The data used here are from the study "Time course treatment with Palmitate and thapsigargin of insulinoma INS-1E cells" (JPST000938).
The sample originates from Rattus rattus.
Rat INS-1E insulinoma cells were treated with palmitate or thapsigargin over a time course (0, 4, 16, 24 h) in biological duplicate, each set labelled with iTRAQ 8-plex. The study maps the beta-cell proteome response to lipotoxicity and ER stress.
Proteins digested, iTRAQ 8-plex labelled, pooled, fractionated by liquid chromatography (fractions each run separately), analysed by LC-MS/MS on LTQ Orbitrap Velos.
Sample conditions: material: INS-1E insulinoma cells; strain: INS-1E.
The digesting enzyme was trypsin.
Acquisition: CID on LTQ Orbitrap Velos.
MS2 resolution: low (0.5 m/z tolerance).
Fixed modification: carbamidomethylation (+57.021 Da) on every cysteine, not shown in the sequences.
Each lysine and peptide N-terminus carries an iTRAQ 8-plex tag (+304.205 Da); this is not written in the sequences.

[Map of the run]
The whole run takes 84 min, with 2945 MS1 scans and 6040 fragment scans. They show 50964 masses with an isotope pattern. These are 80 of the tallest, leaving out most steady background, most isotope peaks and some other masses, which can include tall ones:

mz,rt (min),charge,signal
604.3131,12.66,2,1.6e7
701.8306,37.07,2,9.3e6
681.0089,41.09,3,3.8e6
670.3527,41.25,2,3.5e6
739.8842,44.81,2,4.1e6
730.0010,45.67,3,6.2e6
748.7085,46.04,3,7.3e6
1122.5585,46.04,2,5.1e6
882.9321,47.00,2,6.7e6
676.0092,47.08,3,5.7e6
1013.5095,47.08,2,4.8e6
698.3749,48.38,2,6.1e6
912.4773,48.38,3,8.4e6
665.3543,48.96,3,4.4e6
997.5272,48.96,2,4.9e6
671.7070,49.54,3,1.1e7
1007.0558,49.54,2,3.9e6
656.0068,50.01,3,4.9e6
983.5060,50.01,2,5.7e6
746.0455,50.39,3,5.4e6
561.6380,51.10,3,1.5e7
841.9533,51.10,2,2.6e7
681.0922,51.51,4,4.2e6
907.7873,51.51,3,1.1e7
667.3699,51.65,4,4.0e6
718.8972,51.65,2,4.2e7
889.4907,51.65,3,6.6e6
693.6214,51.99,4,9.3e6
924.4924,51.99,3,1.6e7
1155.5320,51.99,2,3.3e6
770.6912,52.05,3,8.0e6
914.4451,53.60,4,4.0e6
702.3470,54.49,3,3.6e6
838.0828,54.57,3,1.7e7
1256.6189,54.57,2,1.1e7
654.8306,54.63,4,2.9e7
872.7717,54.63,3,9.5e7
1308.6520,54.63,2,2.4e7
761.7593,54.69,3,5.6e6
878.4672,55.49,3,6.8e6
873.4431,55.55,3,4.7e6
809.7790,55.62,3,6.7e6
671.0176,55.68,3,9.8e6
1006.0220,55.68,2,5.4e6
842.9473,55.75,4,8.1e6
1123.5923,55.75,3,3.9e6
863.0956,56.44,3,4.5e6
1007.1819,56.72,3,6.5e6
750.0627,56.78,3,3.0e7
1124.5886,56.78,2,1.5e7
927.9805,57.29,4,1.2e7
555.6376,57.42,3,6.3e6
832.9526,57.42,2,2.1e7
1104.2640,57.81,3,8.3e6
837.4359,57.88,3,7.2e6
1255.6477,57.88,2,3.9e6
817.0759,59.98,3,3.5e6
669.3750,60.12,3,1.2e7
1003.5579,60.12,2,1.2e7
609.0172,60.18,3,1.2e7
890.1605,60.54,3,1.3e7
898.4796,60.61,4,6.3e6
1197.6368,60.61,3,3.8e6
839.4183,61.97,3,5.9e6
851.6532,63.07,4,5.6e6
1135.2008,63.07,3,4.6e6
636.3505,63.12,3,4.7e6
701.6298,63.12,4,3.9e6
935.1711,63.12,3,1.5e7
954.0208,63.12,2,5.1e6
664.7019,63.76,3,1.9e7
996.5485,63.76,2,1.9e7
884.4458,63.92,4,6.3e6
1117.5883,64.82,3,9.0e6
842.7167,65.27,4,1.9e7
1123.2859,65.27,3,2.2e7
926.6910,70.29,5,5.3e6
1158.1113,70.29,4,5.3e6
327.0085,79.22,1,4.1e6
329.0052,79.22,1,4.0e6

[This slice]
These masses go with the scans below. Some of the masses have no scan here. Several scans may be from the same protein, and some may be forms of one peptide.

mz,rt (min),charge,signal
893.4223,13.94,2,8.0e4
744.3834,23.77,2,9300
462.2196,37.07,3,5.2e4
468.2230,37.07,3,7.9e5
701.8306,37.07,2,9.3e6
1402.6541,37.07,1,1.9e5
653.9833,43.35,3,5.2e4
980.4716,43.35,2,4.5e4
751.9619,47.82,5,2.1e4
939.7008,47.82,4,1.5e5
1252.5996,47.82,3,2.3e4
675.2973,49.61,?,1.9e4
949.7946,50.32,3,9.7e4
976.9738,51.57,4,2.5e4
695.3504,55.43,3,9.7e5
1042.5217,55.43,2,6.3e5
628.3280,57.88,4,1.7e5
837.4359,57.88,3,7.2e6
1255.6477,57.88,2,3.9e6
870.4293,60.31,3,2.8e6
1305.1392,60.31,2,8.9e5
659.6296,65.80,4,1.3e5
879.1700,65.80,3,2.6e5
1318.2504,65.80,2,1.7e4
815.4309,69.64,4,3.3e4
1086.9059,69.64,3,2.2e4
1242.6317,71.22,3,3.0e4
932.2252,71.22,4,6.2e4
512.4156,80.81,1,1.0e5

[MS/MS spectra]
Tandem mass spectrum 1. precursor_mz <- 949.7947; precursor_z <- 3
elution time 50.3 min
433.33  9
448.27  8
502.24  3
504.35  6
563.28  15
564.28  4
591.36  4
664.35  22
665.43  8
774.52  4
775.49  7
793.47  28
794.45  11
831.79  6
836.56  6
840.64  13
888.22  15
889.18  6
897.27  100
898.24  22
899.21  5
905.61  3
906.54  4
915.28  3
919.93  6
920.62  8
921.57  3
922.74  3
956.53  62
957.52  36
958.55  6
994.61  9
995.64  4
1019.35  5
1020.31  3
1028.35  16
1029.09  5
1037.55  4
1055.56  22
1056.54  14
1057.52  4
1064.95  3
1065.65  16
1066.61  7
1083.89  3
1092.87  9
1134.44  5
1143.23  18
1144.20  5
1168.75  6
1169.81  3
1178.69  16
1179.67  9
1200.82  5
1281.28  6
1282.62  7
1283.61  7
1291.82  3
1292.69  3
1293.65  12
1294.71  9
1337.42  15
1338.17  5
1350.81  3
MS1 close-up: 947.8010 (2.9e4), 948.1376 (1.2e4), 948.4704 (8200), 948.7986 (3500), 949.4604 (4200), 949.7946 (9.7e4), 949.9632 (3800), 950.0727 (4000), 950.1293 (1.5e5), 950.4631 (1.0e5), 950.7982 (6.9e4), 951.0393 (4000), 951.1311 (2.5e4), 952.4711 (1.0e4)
Assigned peaks: y3 +CLR (448.27), y4 +D (563.28), y5 +T (664.35), y6 +E (793.47), y7 +Y (956.53), y8 +V (1055.56), y9 +L (1168.75), y10 +N (1282.62), b1 +Q (433.33), b2 +A (504.35), b3 +S (591.36), b6 +SGT (836.56), b8 +SA (994.61), b9 +A (1065.65), b10 +L (1178.69), b11 +D (1293.65), b12 +G (1350.81), b15 2+ +SQN (840.64), b16 2+ +L (897.27), b18 2+ +VY (1028.35), b19 2+ +E (1092.87), b20 2+ +T (1143.23), b21 2+ +D (1200.82), b23 2+ +CL (1337.42), b7-H2O (905.61), b7-NH3 (906.54), b14-H2O 2+ (774.52), b16-H2O 2+ (888.22), y4 M+1 (564.28), y5 M+1 (665.43), y6 M+1 (794.45), y7 M+1 (957.52), b8 M+1 (995.64), y8 M+1 (1056.54), b9 M+1 (1066.61), y9 M+1 (1169.81), b10 M+1 (1179.67), y10 M+1 (1283.61), b11 M+1 (1294.71)
Sequence: QASSGTSAALDGSQNLVYETDCLR
Chance of being right: 99%
From: Golgin B1 (Golgb1, G3V6A8, Rattus norvegicus)

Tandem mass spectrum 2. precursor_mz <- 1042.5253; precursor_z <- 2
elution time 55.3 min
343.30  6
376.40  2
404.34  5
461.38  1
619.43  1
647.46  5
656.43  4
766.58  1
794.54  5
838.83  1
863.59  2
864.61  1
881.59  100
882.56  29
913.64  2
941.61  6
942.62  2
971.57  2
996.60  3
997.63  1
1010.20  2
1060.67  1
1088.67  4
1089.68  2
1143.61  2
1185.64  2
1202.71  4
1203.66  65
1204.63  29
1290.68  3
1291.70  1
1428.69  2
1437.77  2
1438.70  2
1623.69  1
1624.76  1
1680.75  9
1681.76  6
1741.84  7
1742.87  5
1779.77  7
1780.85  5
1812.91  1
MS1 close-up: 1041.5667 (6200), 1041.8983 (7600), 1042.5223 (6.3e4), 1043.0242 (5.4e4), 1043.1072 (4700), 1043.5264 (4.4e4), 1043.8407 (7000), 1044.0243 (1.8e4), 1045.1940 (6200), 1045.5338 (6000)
Assigned peaks: y3 +APR (343.30), y6 +PTD (656.43), y8 +PQ (881.59), y9 +D (996.60), y10 +F (1143.61), y11 +F (1290.68), y12 +F (1437.77), y15 +GGE (1680.75), b1 +V (404.34), b2 +G (461.38), b4 +GE (647.46), b5 +F (794.54), b6 +F (941.61), b7 +F (1088.67), b8 +D (1203.66), b10 +PQ (1428.69), b13 +PTD (1741.84), b8-H2O (1185.64), a1 (376.40), y8 M+1 (882.56), b6 M+1 (942.62), y9 M+1 (997.63), b7 M+1 (1089.68), b8 M+1 (1204.63), y11 M+1 (1291.70), y12 M+1 (1438.70), y15 M+1 (1681.76), b13 M+1 (1742.87)
Sequence: VGGEFFFDPQPTDAPR
Chance of being right: 99%
From: Oxidoreductase NAD-binding domain-containing protein 1 (Oxnad1, A6KFX2, Rattus norvegicus)

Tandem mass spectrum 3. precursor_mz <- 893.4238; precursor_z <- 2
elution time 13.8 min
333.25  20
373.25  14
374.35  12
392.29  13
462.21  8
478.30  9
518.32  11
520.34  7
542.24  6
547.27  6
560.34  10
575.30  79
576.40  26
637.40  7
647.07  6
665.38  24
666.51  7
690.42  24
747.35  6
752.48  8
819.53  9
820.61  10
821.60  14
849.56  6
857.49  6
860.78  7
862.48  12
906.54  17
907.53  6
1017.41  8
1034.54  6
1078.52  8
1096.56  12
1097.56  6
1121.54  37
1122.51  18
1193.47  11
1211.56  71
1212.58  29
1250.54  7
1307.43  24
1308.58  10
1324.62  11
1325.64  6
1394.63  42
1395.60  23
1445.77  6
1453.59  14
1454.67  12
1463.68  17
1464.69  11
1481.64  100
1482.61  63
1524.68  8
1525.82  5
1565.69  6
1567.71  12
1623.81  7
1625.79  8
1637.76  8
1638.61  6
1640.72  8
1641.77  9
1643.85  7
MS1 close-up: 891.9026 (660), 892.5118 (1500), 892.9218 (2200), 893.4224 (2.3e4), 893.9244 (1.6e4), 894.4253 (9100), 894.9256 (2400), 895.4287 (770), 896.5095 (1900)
Assigned peaks: y3 +ASR (333.25), y4 +E (462.21), y5 +I (575.30), y6 +D (690.42), y7 +E (819.53), y8 +S (906.54), y9 +Q (1034.54), y10 +S (1121.54), y11 +E (1250.54), y13 +SG (1394.63), b1 +S (392.29), b4 +SGE (665.38), b5 +S (752.48), b8 +QSE (1096.56), b9 +D (1211.56), b10 +I (1324.62), b11 +E (1453.59), b12 +A (1524.68), y9-NH3 (1017.41), b3-H2O (518.32), b6-H2O (862.48), b8-H2O (1078.52), b9-H2O (1193.47), a4 (637.40), y5 M+1 (576.40), b4 M+1 (666.51), y8 M+1 (907.53), b8 M+1 (1097.56), y10 M+1 (1122.51), b9 M+1 (1212.58), b10 M+1 (1325.64), y13 M+1 (1395.60), b11 M+1 (1454.67), b12 M+1 (1525.82)
Sequence: SSGESQSEDIEASR
Chance of being right: 99%
From: Ubiquitin-protein ligase E3A (Ube3a, A0ABK0L068, Rattus norvegicus)

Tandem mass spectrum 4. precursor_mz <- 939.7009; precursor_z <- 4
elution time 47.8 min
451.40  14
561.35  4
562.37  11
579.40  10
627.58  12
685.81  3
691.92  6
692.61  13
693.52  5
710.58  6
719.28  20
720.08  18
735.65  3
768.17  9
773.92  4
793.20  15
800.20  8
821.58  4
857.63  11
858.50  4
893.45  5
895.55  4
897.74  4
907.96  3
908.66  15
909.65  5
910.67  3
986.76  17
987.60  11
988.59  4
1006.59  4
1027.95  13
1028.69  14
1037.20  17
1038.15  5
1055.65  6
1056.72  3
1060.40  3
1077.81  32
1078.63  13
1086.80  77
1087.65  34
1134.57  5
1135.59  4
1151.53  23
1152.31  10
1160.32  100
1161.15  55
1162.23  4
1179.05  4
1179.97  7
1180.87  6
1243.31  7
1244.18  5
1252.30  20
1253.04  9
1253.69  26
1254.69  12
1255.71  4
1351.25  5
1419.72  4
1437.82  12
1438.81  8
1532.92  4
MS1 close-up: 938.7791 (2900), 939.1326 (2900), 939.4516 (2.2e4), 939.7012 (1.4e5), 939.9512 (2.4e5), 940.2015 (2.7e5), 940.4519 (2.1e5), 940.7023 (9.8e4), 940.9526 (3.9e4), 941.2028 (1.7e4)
Assigned peaks: y1 +K (451.40), y2 +Q (579.40), y3 +L (692.61), y4 +E (821.58), y5 +S (908.66), y6 +F (1055.65), y8 +PT (1253.69), y8 2+ (627.58), y10 +PS (1437.82), y11 2+ +M(+15.99) (793.20), b3 +EYL (710.58), b9 2+ (735.65), b10 2+ +E (800.20), b11 2+ +D (857.63), b13 2+ +EE (986.76), b14 2+ +T (1037.20), b15 2+ +V (1086.80), b16 2+ +M(+15.99) (1160.32), b18 2+ +PS (1252.30), b20 2+ +PT (1351.25), b23 2+ +FSE (1532.92), y2-H2O (561.35), y2-NH3 (562.37), b14-H2O 2+ (1027.95), b15-H2O 2+ (1077.81), y3 M+1 (693.52), y5 M+1 (909.65), y6 M+1 (1056.72), y8 M+1 (1254.69), y10 M+1 (1438.81)
Sequence: EYLAECRDQEDEETVM(+15.99)PSPTFSELQK
Chance of being right: 99%
From: Paternally-expressed gene 3 protein (Peg3, A0A8I5Y6D0, Rattus norvegicus)

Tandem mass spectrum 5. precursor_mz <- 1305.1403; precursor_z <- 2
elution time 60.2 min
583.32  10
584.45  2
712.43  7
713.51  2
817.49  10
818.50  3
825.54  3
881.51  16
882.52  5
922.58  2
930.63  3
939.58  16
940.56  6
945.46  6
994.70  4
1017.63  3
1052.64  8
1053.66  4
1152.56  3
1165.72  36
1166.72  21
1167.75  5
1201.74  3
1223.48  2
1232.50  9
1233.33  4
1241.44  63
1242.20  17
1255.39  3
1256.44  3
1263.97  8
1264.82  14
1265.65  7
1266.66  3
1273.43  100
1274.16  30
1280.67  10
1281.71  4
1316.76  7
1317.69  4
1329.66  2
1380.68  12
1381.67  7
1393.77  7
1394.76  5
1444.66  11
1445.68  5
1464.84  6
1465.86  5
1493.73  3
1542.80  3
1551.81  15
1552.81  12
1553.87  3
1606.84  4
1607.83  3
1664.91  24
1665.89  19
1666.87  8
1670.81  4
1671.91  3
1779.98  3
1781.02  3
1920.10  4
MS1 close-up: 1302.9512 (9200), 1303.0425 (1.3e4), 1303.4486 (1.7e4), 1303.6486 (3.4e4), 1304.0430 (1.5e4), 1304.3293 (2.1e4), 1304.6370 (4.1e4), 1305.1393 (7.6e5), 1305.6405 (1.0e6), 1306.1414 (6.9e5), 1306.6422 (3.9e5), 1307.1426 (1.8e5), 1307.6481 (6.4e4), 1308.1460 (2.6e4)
Assigned peaks: y5 (583.32), y6 +E (712.43), y7 +I (825.54), y8 +N (939.58), y9 +I (1052.64), y10 +L (1165.72), y11 +D (1280.67), y12 +I (1393.77), y13 +A (1464.84), y14 +S (1551.81), y15 +I (1664.91), y16 +D (1779.98), b6 (945.46), b10 (1329.66), b11 +D (1444.66), b13 +LI (1670.81), y16-H2O 2+ (881.51), y5 M+1 (584.45), y6 M+1 (713.51), y8 M+1 (940.56), y9 M+1 (1053.66), y10 M+1 (1166.72), y11 M+1 (1281.71), y12 M+1 (1394.76), b11 M+1 (1445.68), y13 M+1 (1465.86), y14 M+1 (1552.81), y15 M+1 (1665.89), b13 M+1 (1671.91), y16 M+1 (1781.02)
Sequence: SSM(+15.99)GM(+15.99)DISAIDLINIESFSSR
Chance of being right: 99%
From: Nucleolar protein 56 (Nop56, F7FCF9, Rattus norvegicus)

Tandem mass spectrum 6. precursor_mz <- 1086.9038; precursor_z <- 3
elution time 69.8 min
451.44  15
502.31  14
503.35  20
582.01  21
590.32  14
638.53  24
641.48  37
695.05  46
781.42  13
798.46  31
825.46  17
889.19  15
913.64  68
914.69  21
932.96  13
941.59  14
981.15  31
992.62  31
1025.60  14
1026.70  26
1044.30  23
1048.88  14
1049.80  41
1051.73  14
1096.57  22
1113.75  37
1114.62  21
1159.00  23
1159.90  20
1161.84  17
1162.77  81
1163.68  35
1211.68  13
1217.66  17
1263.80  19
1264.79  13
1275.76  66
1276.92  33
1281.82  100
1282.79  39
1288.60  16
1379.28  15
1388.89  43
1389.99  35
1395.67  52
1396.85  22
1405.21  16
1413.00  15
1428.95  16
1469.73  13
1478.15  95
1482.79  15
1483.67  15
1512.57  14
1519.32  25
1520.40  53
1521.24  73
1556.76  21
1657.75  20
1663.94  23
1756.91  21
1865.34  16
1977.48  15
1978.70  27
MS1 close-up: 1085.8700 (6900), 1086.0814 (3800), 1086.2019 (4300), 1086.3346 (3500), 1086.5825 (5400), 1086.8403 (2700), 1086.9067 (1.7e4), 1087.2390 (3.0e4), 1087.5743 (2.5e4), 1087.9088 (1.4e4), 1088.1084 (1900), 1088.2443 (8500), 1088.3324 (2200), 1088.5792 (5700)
Assigned peaks: y1 +K (451.44), y5 (913.64), y6 +L (1026.70), y7 +S (1113.75), y9 +PA (1281.82), y9 2+ (641.48), y10 +N (1395.67), y11 +S (1482.79), b3 +ATL (590.32), b9 (1162.77), b9 2+ (582.01), b10 +I (1275.76), b10 2+ (638.53), b11 +I (1388.89), b11 2+ (695.05), b13 +CD (1663.94), b14 2+ +I (889.19), b15 2+ +S (932.96), y4-NH3 (781.42), y9-H2O (1263.80), y4 or y12 2+ (798.46), b7 or y15 2+ (992.62), y7-NH3 or y17-H2O 2+ (1096.57), y5 M+1 (914.69), y7 M+1 (1114.62), b9 M+1 (1163.68), y9-H2O M+1 (1264.79), b10 M+1 (1276.92), y9 M+1 (1282.79), b11 M+1 (1389.99), y10 M+1 (1396.85), y11 M+1 (1483.67)
Sequence: ATLSSEVGIIICDISNPASLDEM(+15.99)AK
Chance of being right: 99%
From: Saccharopine dehydrogenase-like oxidoreductase (Sccpdh, Q6AY30, Rattus norvegicus)

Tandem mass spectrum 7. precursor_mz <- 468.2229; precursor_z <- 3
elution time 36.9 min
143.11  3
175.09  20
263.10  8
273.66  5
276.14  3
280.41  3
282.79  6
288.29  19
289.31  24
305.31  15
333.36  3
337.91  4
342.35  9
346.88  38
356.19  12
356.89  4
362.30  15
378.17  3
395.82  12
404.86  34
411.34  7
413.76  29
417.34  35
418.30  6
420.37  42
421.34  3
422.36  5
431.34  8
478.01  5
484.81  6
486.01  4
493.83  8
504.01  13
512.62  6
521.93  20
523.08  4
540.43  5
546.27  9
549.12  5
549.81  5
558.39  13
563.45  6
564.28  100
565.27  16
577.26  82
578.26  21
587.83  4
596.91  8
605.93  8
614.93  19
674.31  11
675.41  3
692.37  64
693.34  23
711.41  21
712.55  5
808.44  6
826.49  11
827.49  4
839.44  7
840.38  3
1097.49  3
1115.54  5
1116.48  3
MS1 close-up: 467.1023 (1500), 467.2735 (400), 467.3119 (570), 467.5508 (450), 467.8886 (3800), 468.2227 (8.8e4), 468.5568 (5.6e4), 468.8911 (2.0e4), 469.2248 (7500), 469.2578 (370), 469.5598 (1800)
Assigned peaks: y1 +R (175.09), y2 +L (288.29), y3 +E (417.34), y4 +C (577.26), y4 2+ (289.31), y5 +D (692.37), y5 2+ (346.88), y6 +F (839.44), y6 2+ (420.37), y7 2+ +D (478.01), b1 +G (362.30), b3 +SD (564.28), b4 +F (711.41), b4 2+ (356.19), b5 +D (826.49), b5 2+ (413.76), b6 2+ +C (493.83), b7 +E (1115.54), b7 2+ (558.39), b8 2+ +L (614.93), y5-H2O (674.31), y6-H2O 2+ (411.34), b2-H2O (431.34), b3-H2O (546.27), b5-H2O (808.44), b5-H2O 2+ (404.86), b6-H2O 2+ (484.81), b7-H2O (1097.49), b8-H2O 2+ (605.93), y3 M+1 (418.30), b3 M+1 (565.27), y4 M+1 (578.26), y5-H2O M+1 (675.41), y5 M+1 (693.34), b4 M+1 (712.55), b5 M+1 (827.49), y6 M+1 (840.38), b7 M+1 (1116.48)
Sequence: GSDFDCELR
Chance of being right: 99%
From: Heterogeneous nuclear ribonucleoprotein K (Hnrnpk, P61980, Rattus norvegicus)

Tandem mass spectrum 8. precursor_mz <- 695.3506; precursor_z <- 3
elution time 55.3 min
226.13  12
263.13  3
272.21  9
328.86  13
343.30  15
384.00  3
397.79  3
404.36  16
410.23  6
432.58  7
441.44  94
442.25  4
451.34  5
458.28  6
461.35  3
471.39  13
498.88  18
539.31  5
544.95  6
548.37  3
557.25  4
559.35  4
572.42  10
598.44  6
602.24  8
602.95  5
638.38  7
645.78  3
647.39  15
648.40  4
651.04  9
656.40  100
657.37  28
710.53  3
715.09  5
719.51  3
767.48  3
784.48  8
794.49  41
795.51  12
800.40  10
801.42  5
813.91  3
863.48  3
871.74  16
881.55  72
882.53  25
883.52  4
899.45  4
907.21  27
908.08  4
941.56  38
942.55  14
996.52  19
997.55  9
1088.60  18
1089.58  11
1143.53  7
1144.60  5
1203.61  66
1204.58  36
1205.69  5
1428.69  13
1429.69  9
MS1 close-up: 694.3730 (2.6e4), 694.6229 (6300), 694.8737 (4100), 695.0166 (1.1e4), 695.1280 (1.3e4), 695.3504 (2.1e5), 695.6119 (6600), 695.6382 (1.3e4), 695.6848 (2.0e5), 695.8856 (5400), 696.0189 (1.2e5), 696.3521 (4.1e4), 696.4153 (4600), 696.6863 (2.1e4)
Same neutral mass as scan 2, at another charge and at about the same time. Shared peaks include scan 2's b7, b8, b10, y3, y6, y8, y9 and y10.
Assigned peaks: y2 +PR (272.21), y3 +A (343.30), y4 +D (458.28), y5 +T (559.35), y6 +P (656.40), y6 2+ (328.86), y7 +Q (784.48), y8 +P (881.55), y8 2+ (441.44), y9 +D (996.52), y9 2+ (498.88), y10 +F (1143.53), y10 2+ (572.42), y11 2+ +F (645.78), y12 2+ +F (719.51), b1 +V (404.36), b2 +G (461.35), b4 +GE (647.39), b5 +F (794.49), b6 +F (941.56), b6 2+ (471.39), b7 +F (1088.60), b8 +D (1203.61), b9 2+ +P (651.04), b10 +Q (1428.69), b10 2+ (715.09), b12 2+ +PT (813.91), b13 2+ +D (871.74), b14 2+ +A (907.21), y6-H2O (638.38), y7-NH3 (767.48), y8-H2O (863.48), y12-H2O 2+ (710.53), b4 M+1 (648.40), y6 M+1 (657.37), b5 M+1 (795.51), y8 M+1 (882.53), b6 M+1 (942.55), y9 M+1 (997.55), b7 M+1 (1089.58), y10 M+1 (1144.60), b8 M+1 (1204.58), b10 M+1 (1429.69)
Sequence: VGGEFFFDPQPTDAPR
Chance of being right: 99%
From: Oxidoreductase NAD-binding domain-containing protein 1 (Oxnad1, A6KFX2, Rattus norvegicus)

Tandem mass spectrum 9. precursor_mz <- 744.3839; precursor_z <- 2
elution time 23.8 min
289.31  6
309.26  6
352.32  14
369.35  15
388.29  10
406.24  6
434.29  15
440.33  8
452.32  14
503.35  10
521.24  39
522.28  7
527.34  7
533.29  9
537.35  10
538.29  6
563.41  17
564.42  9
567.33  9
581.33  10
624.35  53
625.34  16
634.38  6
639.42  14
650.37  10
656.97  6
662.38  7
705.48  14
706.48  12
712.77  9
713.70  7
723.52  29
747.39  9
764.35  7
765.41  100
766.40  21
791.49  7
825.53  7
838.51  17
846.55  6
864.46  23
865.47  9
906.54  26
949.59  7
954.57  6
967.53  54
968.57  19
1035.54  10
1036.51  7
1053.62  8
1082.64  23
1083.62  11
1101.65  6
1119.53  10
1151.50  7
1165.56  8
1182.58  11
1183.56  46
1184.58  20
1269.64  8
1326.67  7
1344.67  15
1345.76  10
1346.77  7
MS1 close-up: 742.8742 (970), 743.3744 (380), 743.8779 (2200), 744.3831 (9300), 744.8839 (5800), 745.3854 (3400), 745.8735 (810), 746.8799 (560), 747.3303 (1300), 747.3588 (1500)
Assigned peaks: y3 +PPR (369.35), y4 +A (440.33), y5 +S (527.34), y6 +P (624.35), y7 +V (723.52), y8 +D (838.51), y9 +E (967.53), y10 +D (1082.64), b1 +T (406.24), b2 +D (521.24), b3 +E (650.37), b4 +D (765.41), b5 +V (864.46), b8 +PSA (1119.53), y3-NH3 (352.32), y7-H2O (705.48), y9-H2O (949.59), b2-H2O (503.35), b4-H2O (747.39), b5-H2O (846.55), b8-H2O (1101.65), b2 M+1 (522.28), y6 M+1 (625.34), b4 M+1 (766.40), b5 M+1 (865.47), y9 M+1 (968.57), y10 M+1 (1083.62)
Sequence: TDEDVPSAPPR
Chance of being right: 99%
From: Receptor-type tyrosine-protein phosphatase S (Ptprs, Q64605, Rattus norvegicus)

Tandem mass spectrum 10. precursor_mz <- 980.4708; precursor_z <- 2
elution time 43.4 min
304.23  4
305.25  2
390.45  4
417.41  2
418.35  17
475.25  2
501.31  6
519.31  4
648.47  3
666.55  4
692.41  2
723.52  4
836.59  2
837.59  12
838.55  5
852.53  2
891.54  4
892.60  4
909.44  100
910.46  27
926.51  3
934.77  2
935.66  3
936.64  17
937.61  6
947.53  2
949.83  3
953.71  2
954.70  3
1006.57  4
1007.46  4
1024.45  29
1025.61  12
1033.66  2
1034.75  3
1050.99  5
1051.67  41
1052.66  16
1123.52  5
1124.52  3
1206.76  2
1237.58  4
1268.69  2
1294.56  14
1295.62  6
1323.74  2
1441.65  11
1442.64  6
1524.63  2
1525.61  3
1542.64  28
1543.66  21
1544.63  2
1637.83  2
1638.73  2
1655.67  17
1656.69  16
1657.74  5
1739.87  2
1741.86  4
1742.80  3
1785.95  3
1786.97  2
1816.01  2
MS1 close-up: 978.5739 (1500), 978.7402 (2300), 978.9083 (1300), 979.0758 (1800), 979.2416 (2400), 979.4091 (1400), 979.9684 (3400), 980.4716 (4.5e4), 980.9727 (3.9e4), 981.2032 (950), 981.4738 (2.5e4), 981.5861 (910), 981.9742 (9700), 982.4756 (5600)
Assigned peaks: y2 +ER (304.23), y6 (692.41), y7 +C (852.53), y8 +G (909.44), y9 +N(+0.98) (1024.45), y10 +V (1123.52), y11 +N (1237.58), y12 +G (1294.56), y13 +F (1441.65), y14 +T (1542.64), b1 +I (418.35), b2 +T (519.31), b3 +F (666.55), b4 +G (723.52), b5 +N (837.59), b6 +V (936.64), b7 +N(+0.98) (1051.67), b9 +GC (1268.69), b14 (1785.95), y8-H2O (891.54), y9-H2O (1006.57), y14-H2O (1524.63), y14-NH3 (1525.61), b2-H2O (501.31), b3-H2O (648.47), b7-H2O (1033.66), a1 (390.45), b5 M+1 (838.55), y8 M+1 (910.46), b6 M+1 (937.61), y9 M+1 (1025.61), b7 M+1 (1052.66), y10 M+1 (1124.52), y12 M+1 (1295.62), y13 M+1 (1442.64), y14 M+1 (1543.66), b14 M+1 (1786.97)
Sequence: ITFGNVN(+0.98)GCSTAEER
Chance of being right: 99%
From: Ankyrin repeat domain 13a (Ankrd13a, A0A8I5ZL63, Rattus norvegicus)

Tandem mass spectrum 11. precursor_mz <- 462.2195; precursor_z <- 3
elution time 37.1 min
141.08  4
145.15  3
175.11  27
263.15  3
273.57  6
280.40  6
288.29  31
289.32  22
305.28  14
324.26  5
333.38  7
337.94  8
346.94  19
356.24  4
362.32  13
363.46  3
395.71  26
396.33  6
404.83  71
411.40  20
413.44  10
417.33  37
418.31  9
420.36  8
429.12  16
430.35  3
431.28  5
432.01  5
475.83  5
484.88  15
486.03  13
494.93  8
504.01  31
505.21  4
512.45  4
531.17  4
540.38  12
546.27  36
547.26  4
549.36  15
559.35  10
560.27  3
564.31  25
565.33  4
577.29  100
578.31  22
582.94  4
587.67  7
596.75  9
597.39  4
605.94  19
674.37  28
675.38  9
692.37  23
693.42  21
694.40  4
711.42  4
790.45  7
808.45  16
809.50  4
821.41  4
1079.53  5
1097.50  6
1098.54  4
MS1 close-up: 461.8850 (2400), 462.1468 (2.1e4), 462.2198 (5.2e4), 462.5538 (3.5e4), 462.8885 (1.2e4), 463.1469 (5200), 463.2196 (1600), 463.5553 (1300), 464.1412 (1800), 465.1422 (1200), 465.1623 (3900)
Assigned peaks: y1 +R (175.11), y2 +L (288.29), y3 +E (417.33), y4 +C (577.29), y5 +D (692.37), y5 2+ (346.94), y6 2+ +F (420.36), y8 2+ +S(-18.01)D (512.45), b1 +G (362.32), b2 +S(-18.01) (431.28), b3 +D (546.27), b5 +FD (808.45), b5 2+ (404.83), b6 2+ +C (484.88), b7 +E (1097.50), b7 2+ (549.36), b8 2+ +L (605.94), y4-H2O (559.35), y5-H2O (674.37), y6-H2O (821.41), y6-H2O 2+ (411.40), b5-H2O (790.45), b5-H2O 2+ (395.71), b6-H2O 2+ (475.83), b7-H2O (1079.53), b7-H2O 2+ (540.38), b8-H2O 2+ (596.75), b1 M+1 (363.46), y3 M+1 (418.31), b3 M+1 (547.26), y4 M+1 (578.31), y5-H2O M+1 (675.38), b5 M+1 (809.50), b7 M+1 (1098.54)
Sequence: GS(-18.01)DFDCELR
Chance of being right: 45%
Also possible: GSDFD(-18.01)CELR 30%; GSD(-18.01)FDCELR 10%
From: Heterogeneous nuclear ribonucleoprotein K (Hnrnpk, P61980, Rattus norvegicus)

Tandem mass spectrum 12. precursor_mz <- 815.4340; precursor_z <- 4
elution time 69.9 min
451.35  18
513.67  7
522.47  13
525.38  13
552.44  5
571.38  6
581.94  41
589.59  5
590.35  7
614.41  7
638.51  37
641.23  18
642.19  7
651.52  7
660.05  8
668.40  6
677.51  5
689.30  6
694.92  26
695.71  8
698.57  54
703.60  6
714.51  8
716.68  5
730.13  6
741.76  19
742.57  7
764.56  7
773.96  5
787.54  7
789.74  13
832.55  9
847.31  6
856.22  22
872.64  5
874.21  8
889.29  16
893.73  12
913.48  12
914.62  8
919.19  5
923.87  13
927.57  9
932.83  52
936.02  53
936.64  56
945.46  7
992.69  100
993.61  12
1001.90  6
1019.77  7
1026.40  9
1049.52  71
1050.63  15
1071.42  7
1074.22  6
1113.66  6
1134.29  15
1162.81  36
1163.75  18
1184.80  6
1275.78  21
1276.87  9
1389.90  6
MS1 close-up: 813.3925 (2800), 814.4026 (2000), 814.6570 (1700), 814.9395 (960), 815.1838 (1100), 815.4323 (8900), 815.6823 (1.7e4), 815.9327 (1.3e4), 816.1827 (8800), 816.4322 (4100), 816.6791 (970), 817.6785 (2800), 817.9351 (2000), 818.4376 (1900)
Same neutral mass as scan 6, at another charge and at about the same time. Recurring here: that scan's b10, b10 2+, b14 2+, b15 2+, y1, y5, y6 and y7.
Assigned peaks: y1 +K (451.35), y2 +A (522.47), y5 +DEM(+15.99) (913.48), y6 +L (1026.40), y7 +S (1113.66), y8 +A (1184.80), y10 2+ +NP (698.57), y13 2+ +DIS (856.22), y14 2+ +C (936.02), y18 2+ (1134.29), b3 +ATL (590.35), b4 +S (677.51), b5 +S (764.56), b6 +E (893.73), b8 2+ +VG (525.38), b9 +I (1162.81), b9 2+ (581.94), b10 +I (1275.78), b10 2+ (638.51), b13 2+ +ICD (832.55), b14 2+ +I (889.29), b15 2+ +S (932.83), y3-H2O (651.52), b7 or y15 2+ (992.69), b8 or y16 2+ (1049.52), y5 M+1 (914.62), b9 M+1 (1163.75), b10 M+1 (1276.87)
Sequence: ATLSSEVGIIICDISNPASLDEM(+15.99)AK
Chance of being right: 99%
From: Saccharopine dehydrogenase-like oxidoreductase (Sccpdh, Q6AY30, Rattus norvegicus)

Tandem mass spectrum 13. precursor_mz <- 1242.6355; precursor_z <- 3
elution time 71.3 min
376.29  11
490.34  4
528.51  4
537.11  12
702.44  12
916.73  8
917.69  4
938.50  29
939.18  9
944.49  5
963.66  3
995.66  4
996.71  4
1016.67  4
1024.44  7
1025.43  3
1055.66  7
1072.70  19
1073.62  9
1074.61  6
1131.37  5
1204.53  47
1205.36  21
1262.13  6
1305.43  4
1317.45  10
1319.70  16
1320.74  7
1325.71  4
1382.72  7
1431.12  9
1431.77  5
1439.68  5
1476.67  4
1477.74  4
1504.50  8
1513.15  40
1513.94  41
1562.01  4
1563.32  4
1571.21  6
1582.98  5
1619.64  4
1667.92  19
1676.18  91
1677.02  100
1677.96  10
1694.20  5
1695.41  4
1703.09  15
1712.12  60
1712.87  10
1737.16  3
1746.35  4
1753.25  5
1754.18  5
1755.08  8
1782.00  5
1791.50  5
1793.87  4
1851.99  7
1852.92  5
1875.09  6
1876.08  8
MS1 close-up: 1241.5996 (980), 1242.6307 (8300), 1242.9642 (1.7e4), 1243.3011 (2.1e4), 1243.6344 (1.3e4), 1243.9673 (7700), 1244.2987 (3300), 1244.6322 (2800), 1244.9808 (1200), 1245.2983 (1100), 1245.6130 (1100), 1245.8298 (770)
Assigned peaks: y8 (916.73), y9 +R (1072.70), y9 2+ (537.11), y15 (1712.12), y16 +Y (1875.09), y16 2+ (938.50), y17 2+ +D (995.66), y18 2+ +G (1024.44), y23 2+ (1325.71), y26 2+ +FNL (1513.15), y29 2+ +PND (1676.18), b1 +A (376.29), b4 +PND (702.44), b6 +FN (963.66), b9 +LQD (1319.70), b14 (1851.99), b26 2+ (1619.64), y25-NH3 2+ (1431.12), y21 2+ or b8 (1204.53), y8 M+1 (917.69), b9 M+1 (1320.74), b14 M+1 (1852.92), y16 M+1 (1876.08)
Sequence: APNDFNLQDFNVGDYIQAVLDRNLAENISR
Chance of being right: 99%
From: Glycogen phosphorylase, liver form (Pygl, P09811, Rattus norvegicus)

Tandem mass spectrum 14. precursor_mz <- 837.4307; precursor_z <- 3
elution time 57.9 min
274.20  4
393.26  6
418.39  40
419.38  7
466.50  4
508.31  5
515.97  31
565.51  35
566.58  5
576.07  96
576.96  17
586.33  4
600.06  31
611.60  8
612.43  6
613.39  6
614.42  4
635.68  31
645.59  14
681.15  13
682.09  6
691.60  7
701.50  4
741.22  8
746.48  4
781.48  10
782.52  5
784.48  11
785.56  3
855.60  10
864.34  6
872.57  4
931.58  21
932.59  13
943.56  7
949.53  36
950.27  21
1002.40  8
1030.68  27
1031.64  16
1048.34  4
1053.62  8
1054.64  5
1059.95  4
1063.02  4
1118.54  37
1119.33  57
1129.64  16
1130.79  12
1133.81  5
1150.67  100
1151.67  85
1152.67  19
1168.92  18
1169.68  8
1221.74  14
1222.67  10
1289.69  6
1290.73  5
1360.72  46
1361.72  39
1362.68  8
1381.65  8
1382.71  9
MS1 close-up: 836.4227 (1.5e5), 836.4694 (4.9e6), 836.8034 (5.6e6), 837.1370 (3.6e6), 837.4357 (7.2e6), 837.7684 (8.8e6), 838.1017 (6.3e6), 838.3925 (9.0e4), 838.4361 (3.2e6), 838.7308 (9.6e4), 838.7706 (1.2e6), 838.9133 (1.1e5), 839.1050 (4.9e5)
Assigned peaks: y3 +FAR (393.26), y4 +D (508.31), y6 +YI (784.48), y7 +A (855.60), y9 +PT (1053.62), y10 +P (1150.67), y10 2+ (576.07), y11 +A (1221.74), y11 2+ (611.60), y12 +C (1381.65), y12 2+ (691.60), y13 2+ +V (741.22), b1 +L (418.39), b3 +PA (586.33), b4 +D (701.50), b6 +TE (931.58), b7 +V (1030.68), b7 2+ (515.97), b8 +V (1129.64), b8 2+ (565.51), b9 +C (1289.69), b9 2+ (645.59), b10 +A (1360.72), b10 2+ (681.15), b16 2+ (1002.40), b19 2+ +DFA (1168.92), y14-H2O 2+ (781.48), b1 M+1 (419.38), y6 M+1 (785.56), b6 M+1 (932.59), b7 M+1 (1031.64), y9 M+1 (1054.64), b8 M+1 (1130.79), y10 M+1 (1151.67), y11 M+1 (1222.67), b9 M+1 (1290.73), b10 M+1 (1361.72)
Sequence: LPADTEVVCAPPTAYIDFAR
Chance of being right: 99%
From: Triosephosphate isomerase (Tpi1, P48500, Rattus norvegicus)

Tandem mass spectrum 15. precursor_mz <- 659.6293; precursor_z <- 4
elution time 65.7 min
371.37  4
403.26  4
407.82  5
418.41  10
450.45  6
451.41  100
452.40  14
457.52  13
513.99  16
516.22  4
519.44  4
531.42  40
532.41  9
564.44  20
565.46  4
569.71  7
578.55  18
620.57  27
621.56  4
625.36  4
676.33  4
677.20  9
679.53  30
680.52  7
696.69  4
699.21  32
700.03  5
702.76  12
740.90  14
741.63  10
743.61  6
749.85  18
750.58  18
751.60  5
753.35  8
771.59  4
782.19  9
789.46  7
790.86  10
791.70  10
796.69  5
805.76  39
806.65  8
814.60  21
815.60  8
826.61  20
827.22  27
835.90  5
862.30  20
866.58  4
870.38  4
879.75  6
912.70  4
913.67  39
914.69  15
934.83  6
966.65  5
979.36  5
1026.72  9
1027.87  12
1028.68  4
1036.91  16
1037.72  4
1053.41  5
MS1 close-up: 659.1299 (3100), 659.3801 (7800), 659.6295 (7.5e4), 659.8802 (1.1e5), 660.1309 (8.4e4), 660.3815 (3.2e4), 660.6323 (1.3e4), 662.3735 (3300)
Assigned peaks: y1 +K (451.41), y2 +I (564.44), y3 +D (679.53), y4 +A (750.58), y6 +SE (966.65), y7 2+ +A (519.44), y9 2+ +TT (620.57), y10 2+ +L (677.20), y12 2+ +EQ (805.76), y13 2+ +L (862.30), b1 +L (418.41), b2 +L (531.42), b4 +PD (743.61), b5 +A (814.60), b6 +V (913.67), b6 2+ (457.52), b7 +L (1026.72), b8 2+ +E (578.55), b10 2+ +QL (699.21), b11 2+ +T (749.85), b17 2+ (1036.91), b13-H2O 2+ (826.61), b17-H2O 2+ (1027.87), y1 M+1 (452.40), b2 M+1 (532.41), y2 M+1 (565.46), y3 M+1 (680.52), y4 M+1 (751.60), b5 M+1 (815.60), b6 M+1 (914.69)
Sequence: LLPDAVLEQLTTASEADIK
Chance of being right: 99%
From: Nucleolar protein 7 (Nol7, D3ZAQ6, Rattus norvegicus)

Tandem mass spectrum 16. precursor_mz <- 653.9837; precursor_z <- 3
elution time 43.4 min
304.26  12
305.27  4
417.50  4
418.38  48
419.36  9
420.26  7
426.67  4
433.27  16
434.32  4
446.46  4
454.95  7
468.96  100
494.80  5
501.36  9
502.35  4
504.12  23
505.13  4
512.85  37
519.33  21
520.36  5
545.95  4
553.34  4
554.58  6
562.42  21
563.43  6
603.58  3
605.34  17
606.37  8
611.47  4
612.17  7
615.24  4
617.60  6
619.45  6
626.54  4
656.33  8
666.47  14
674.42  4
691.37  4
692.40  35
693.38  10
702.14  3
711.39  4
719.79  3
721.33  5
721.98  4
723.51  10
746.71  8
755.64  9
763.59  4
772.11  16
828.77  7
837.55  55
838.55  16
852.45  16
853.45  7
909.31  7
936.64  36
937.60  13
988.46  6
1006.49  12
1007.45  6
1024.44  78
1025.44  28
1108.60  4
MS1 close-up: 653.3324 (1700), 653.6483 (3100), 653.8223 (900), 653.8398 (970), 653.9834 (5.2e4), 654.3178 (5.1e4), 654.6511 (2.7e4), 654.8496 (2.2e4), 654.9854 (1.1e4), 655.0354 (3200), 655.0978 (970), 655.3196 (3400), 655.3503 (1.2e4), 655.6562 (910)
The same neutral mass as scan 10, at another charge and at about the same time. Recurring here: scan 10's b3, b4, b5, b6, y2, y6, y7 and y9.
Assigned peaks: y2 +ER (304.26), y3 +E (433.27), y5 +TA (605.34), y6 +S (692.40), y7 +C (852.45), y7 2+ (426.67), y9 +N(+0.98)G (1024.44), y9 2+ (512.85), y10 2+ +V (562.42), y11 2+ +N (619.45), y13 2+ +FG (721.33), y14 2+ +T (772.11), b1 +I (418.38), b2 +T (519.33), b3 +F (666.47), b4 +G (723.51), b5 +N (837.55), b6 +V (936.64), b6 2+ (468.96), b8 +N(+0.98)G (1108.60), y6-H2O (674.42), y9-H2O (1006.49), b2-H2O (501.36), b12-H2O 2+ (755.64), b1 M+1 (419.36), y3 M+1 (434.32), b2-H2O M+1 (502.35), b2 M+1 (520.36), y5 M+1 (606.37), y6 M+1 (693.38), b5 M+1 (838.55), y7 M+1 (853.45), b6 M+1 (937.60), y9 M+1 (1025.44)
Sequence: ITFGNVN(+0.98)GCSTAEER
Chance of being right: 99%
From: Ankyrin repeat domain 13a (Ankrd13a, A0A8I5ZL63, Rattus norvegicus)

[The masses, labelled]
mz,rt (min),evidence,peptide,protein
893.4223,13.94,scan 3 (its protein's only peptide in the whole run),SSGESQSEDIEASR,Ube3a (rests on one peptide)
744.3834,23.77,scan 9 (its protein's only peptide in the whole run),TDEDVPSAPPR,Ptprs (rests on one peptide)
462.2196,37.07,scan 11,GS(-18.01)DFDCELR (site uncertain),Hnrnpk
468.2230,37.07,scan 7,GSDFDCELR,Hnrnpk
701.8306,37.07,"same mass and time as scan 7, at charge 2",GSDFDCELR,Hnrnpk
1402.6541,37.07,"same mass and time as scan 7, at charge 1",GSDFDCELR,Hnrnpk
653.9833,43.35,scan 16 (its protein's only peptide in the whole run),ITFGNVN(+0.98)GCSTAEER,Ankrd13a (rests on one peptide)
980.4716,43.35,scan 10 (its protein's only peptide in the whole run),ITFGNVN(+0.98)GCSTAEER,Ankrd13a (rests on one peptide)
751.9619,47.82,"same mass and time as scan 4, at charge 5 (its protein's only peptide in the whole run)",EYLAECRDQEDEETVM(+15.99)PSPTFSELQK,Peg3 (rests on one peptide)
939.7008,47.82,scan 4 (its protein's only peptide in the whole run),EYLAECRDQEDEETVM(+15.99)PSPTFSELQK,Peg3 (rests on one peptide)
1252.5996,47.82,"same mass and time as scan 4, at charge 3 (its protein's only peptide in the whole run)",EYLAECRDQEDEETVM(+15.99)PSPTFSELQK,Peg3 (rests on one peptide)
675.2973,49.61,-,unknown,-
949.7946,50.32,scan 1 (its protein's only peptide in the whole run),QASSGTSAALDGSQNLVYETDCLR,Golgb1 (rests on one peptide)
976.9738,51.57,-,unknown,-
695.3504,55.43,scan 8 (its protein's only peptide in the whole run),VGGEFFFDPQPTDAPR,Oxnad1 (rests on one peptide)
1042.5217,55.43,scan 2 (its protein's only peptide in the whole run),VGGEFFFDPQPTDAPR,Oxnad1 (rests on one peptide)
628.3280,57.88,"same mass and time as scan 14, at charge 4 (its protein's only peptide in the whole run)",LPADTEVVCAPPTAYIDFAR,Tpi1 (rests on one peptide)
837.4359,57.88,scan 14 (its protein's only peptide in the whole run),LPADTEVVCAPPTAYIDFAR,Tpi1 (rests on one peptide)
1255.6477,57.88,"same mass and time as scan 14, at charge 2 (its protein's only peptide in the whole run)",LPADTEVVCAPPTAYIDFAR,Tpi1 (rests on one peptide)
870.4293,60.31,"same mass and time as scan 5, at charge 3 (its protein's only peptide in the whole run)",SSM(+15.99)GM(+15.99)DISAIDLINIESFSSR,Nop56 (rests on one peptide)
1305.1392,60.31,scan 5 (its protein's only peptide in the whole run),SSM(+15.99)GM(+15.99)DISAIDLINIESFSSR,Nop56 (rests on one peptide)
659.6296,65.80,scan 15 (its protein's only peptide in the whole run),LLPDAVLEQLTTASEADIK,Nol7 (rests on one peptide)
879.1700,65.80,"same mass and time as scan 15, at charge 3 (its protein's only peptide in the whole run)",LLPDAVLEQLTTASEADIK,Nol7 (rests on one peptide)
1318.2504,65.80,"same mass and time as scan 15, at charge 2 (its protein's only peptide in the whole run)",LLPDAVLEQLTTASEADIK,Nol7 (rests on one peptide)
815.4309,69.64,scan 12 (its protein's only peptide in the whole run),ATLSSEVGIIICDISNPASLDEM(+15.99)AK,Sccpdh (rests on one peptide)
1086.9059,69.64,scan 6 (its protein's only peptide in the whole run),ATLSSEVGIIICDISNPASLDEM(+15.99)AK,Sccpdh (rests on one peptide)
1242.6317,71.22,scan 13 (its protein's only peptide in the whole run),APNDFNLQDFNVGDYIQAVLDRNLAENISR,Pygl (rests on one peptide)
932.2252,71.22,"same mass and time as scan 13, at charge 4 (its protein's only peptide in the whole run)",APNDFNLQDFNVGDYIQAVLDRNLAENISR,Pygl (rests on one peptide)
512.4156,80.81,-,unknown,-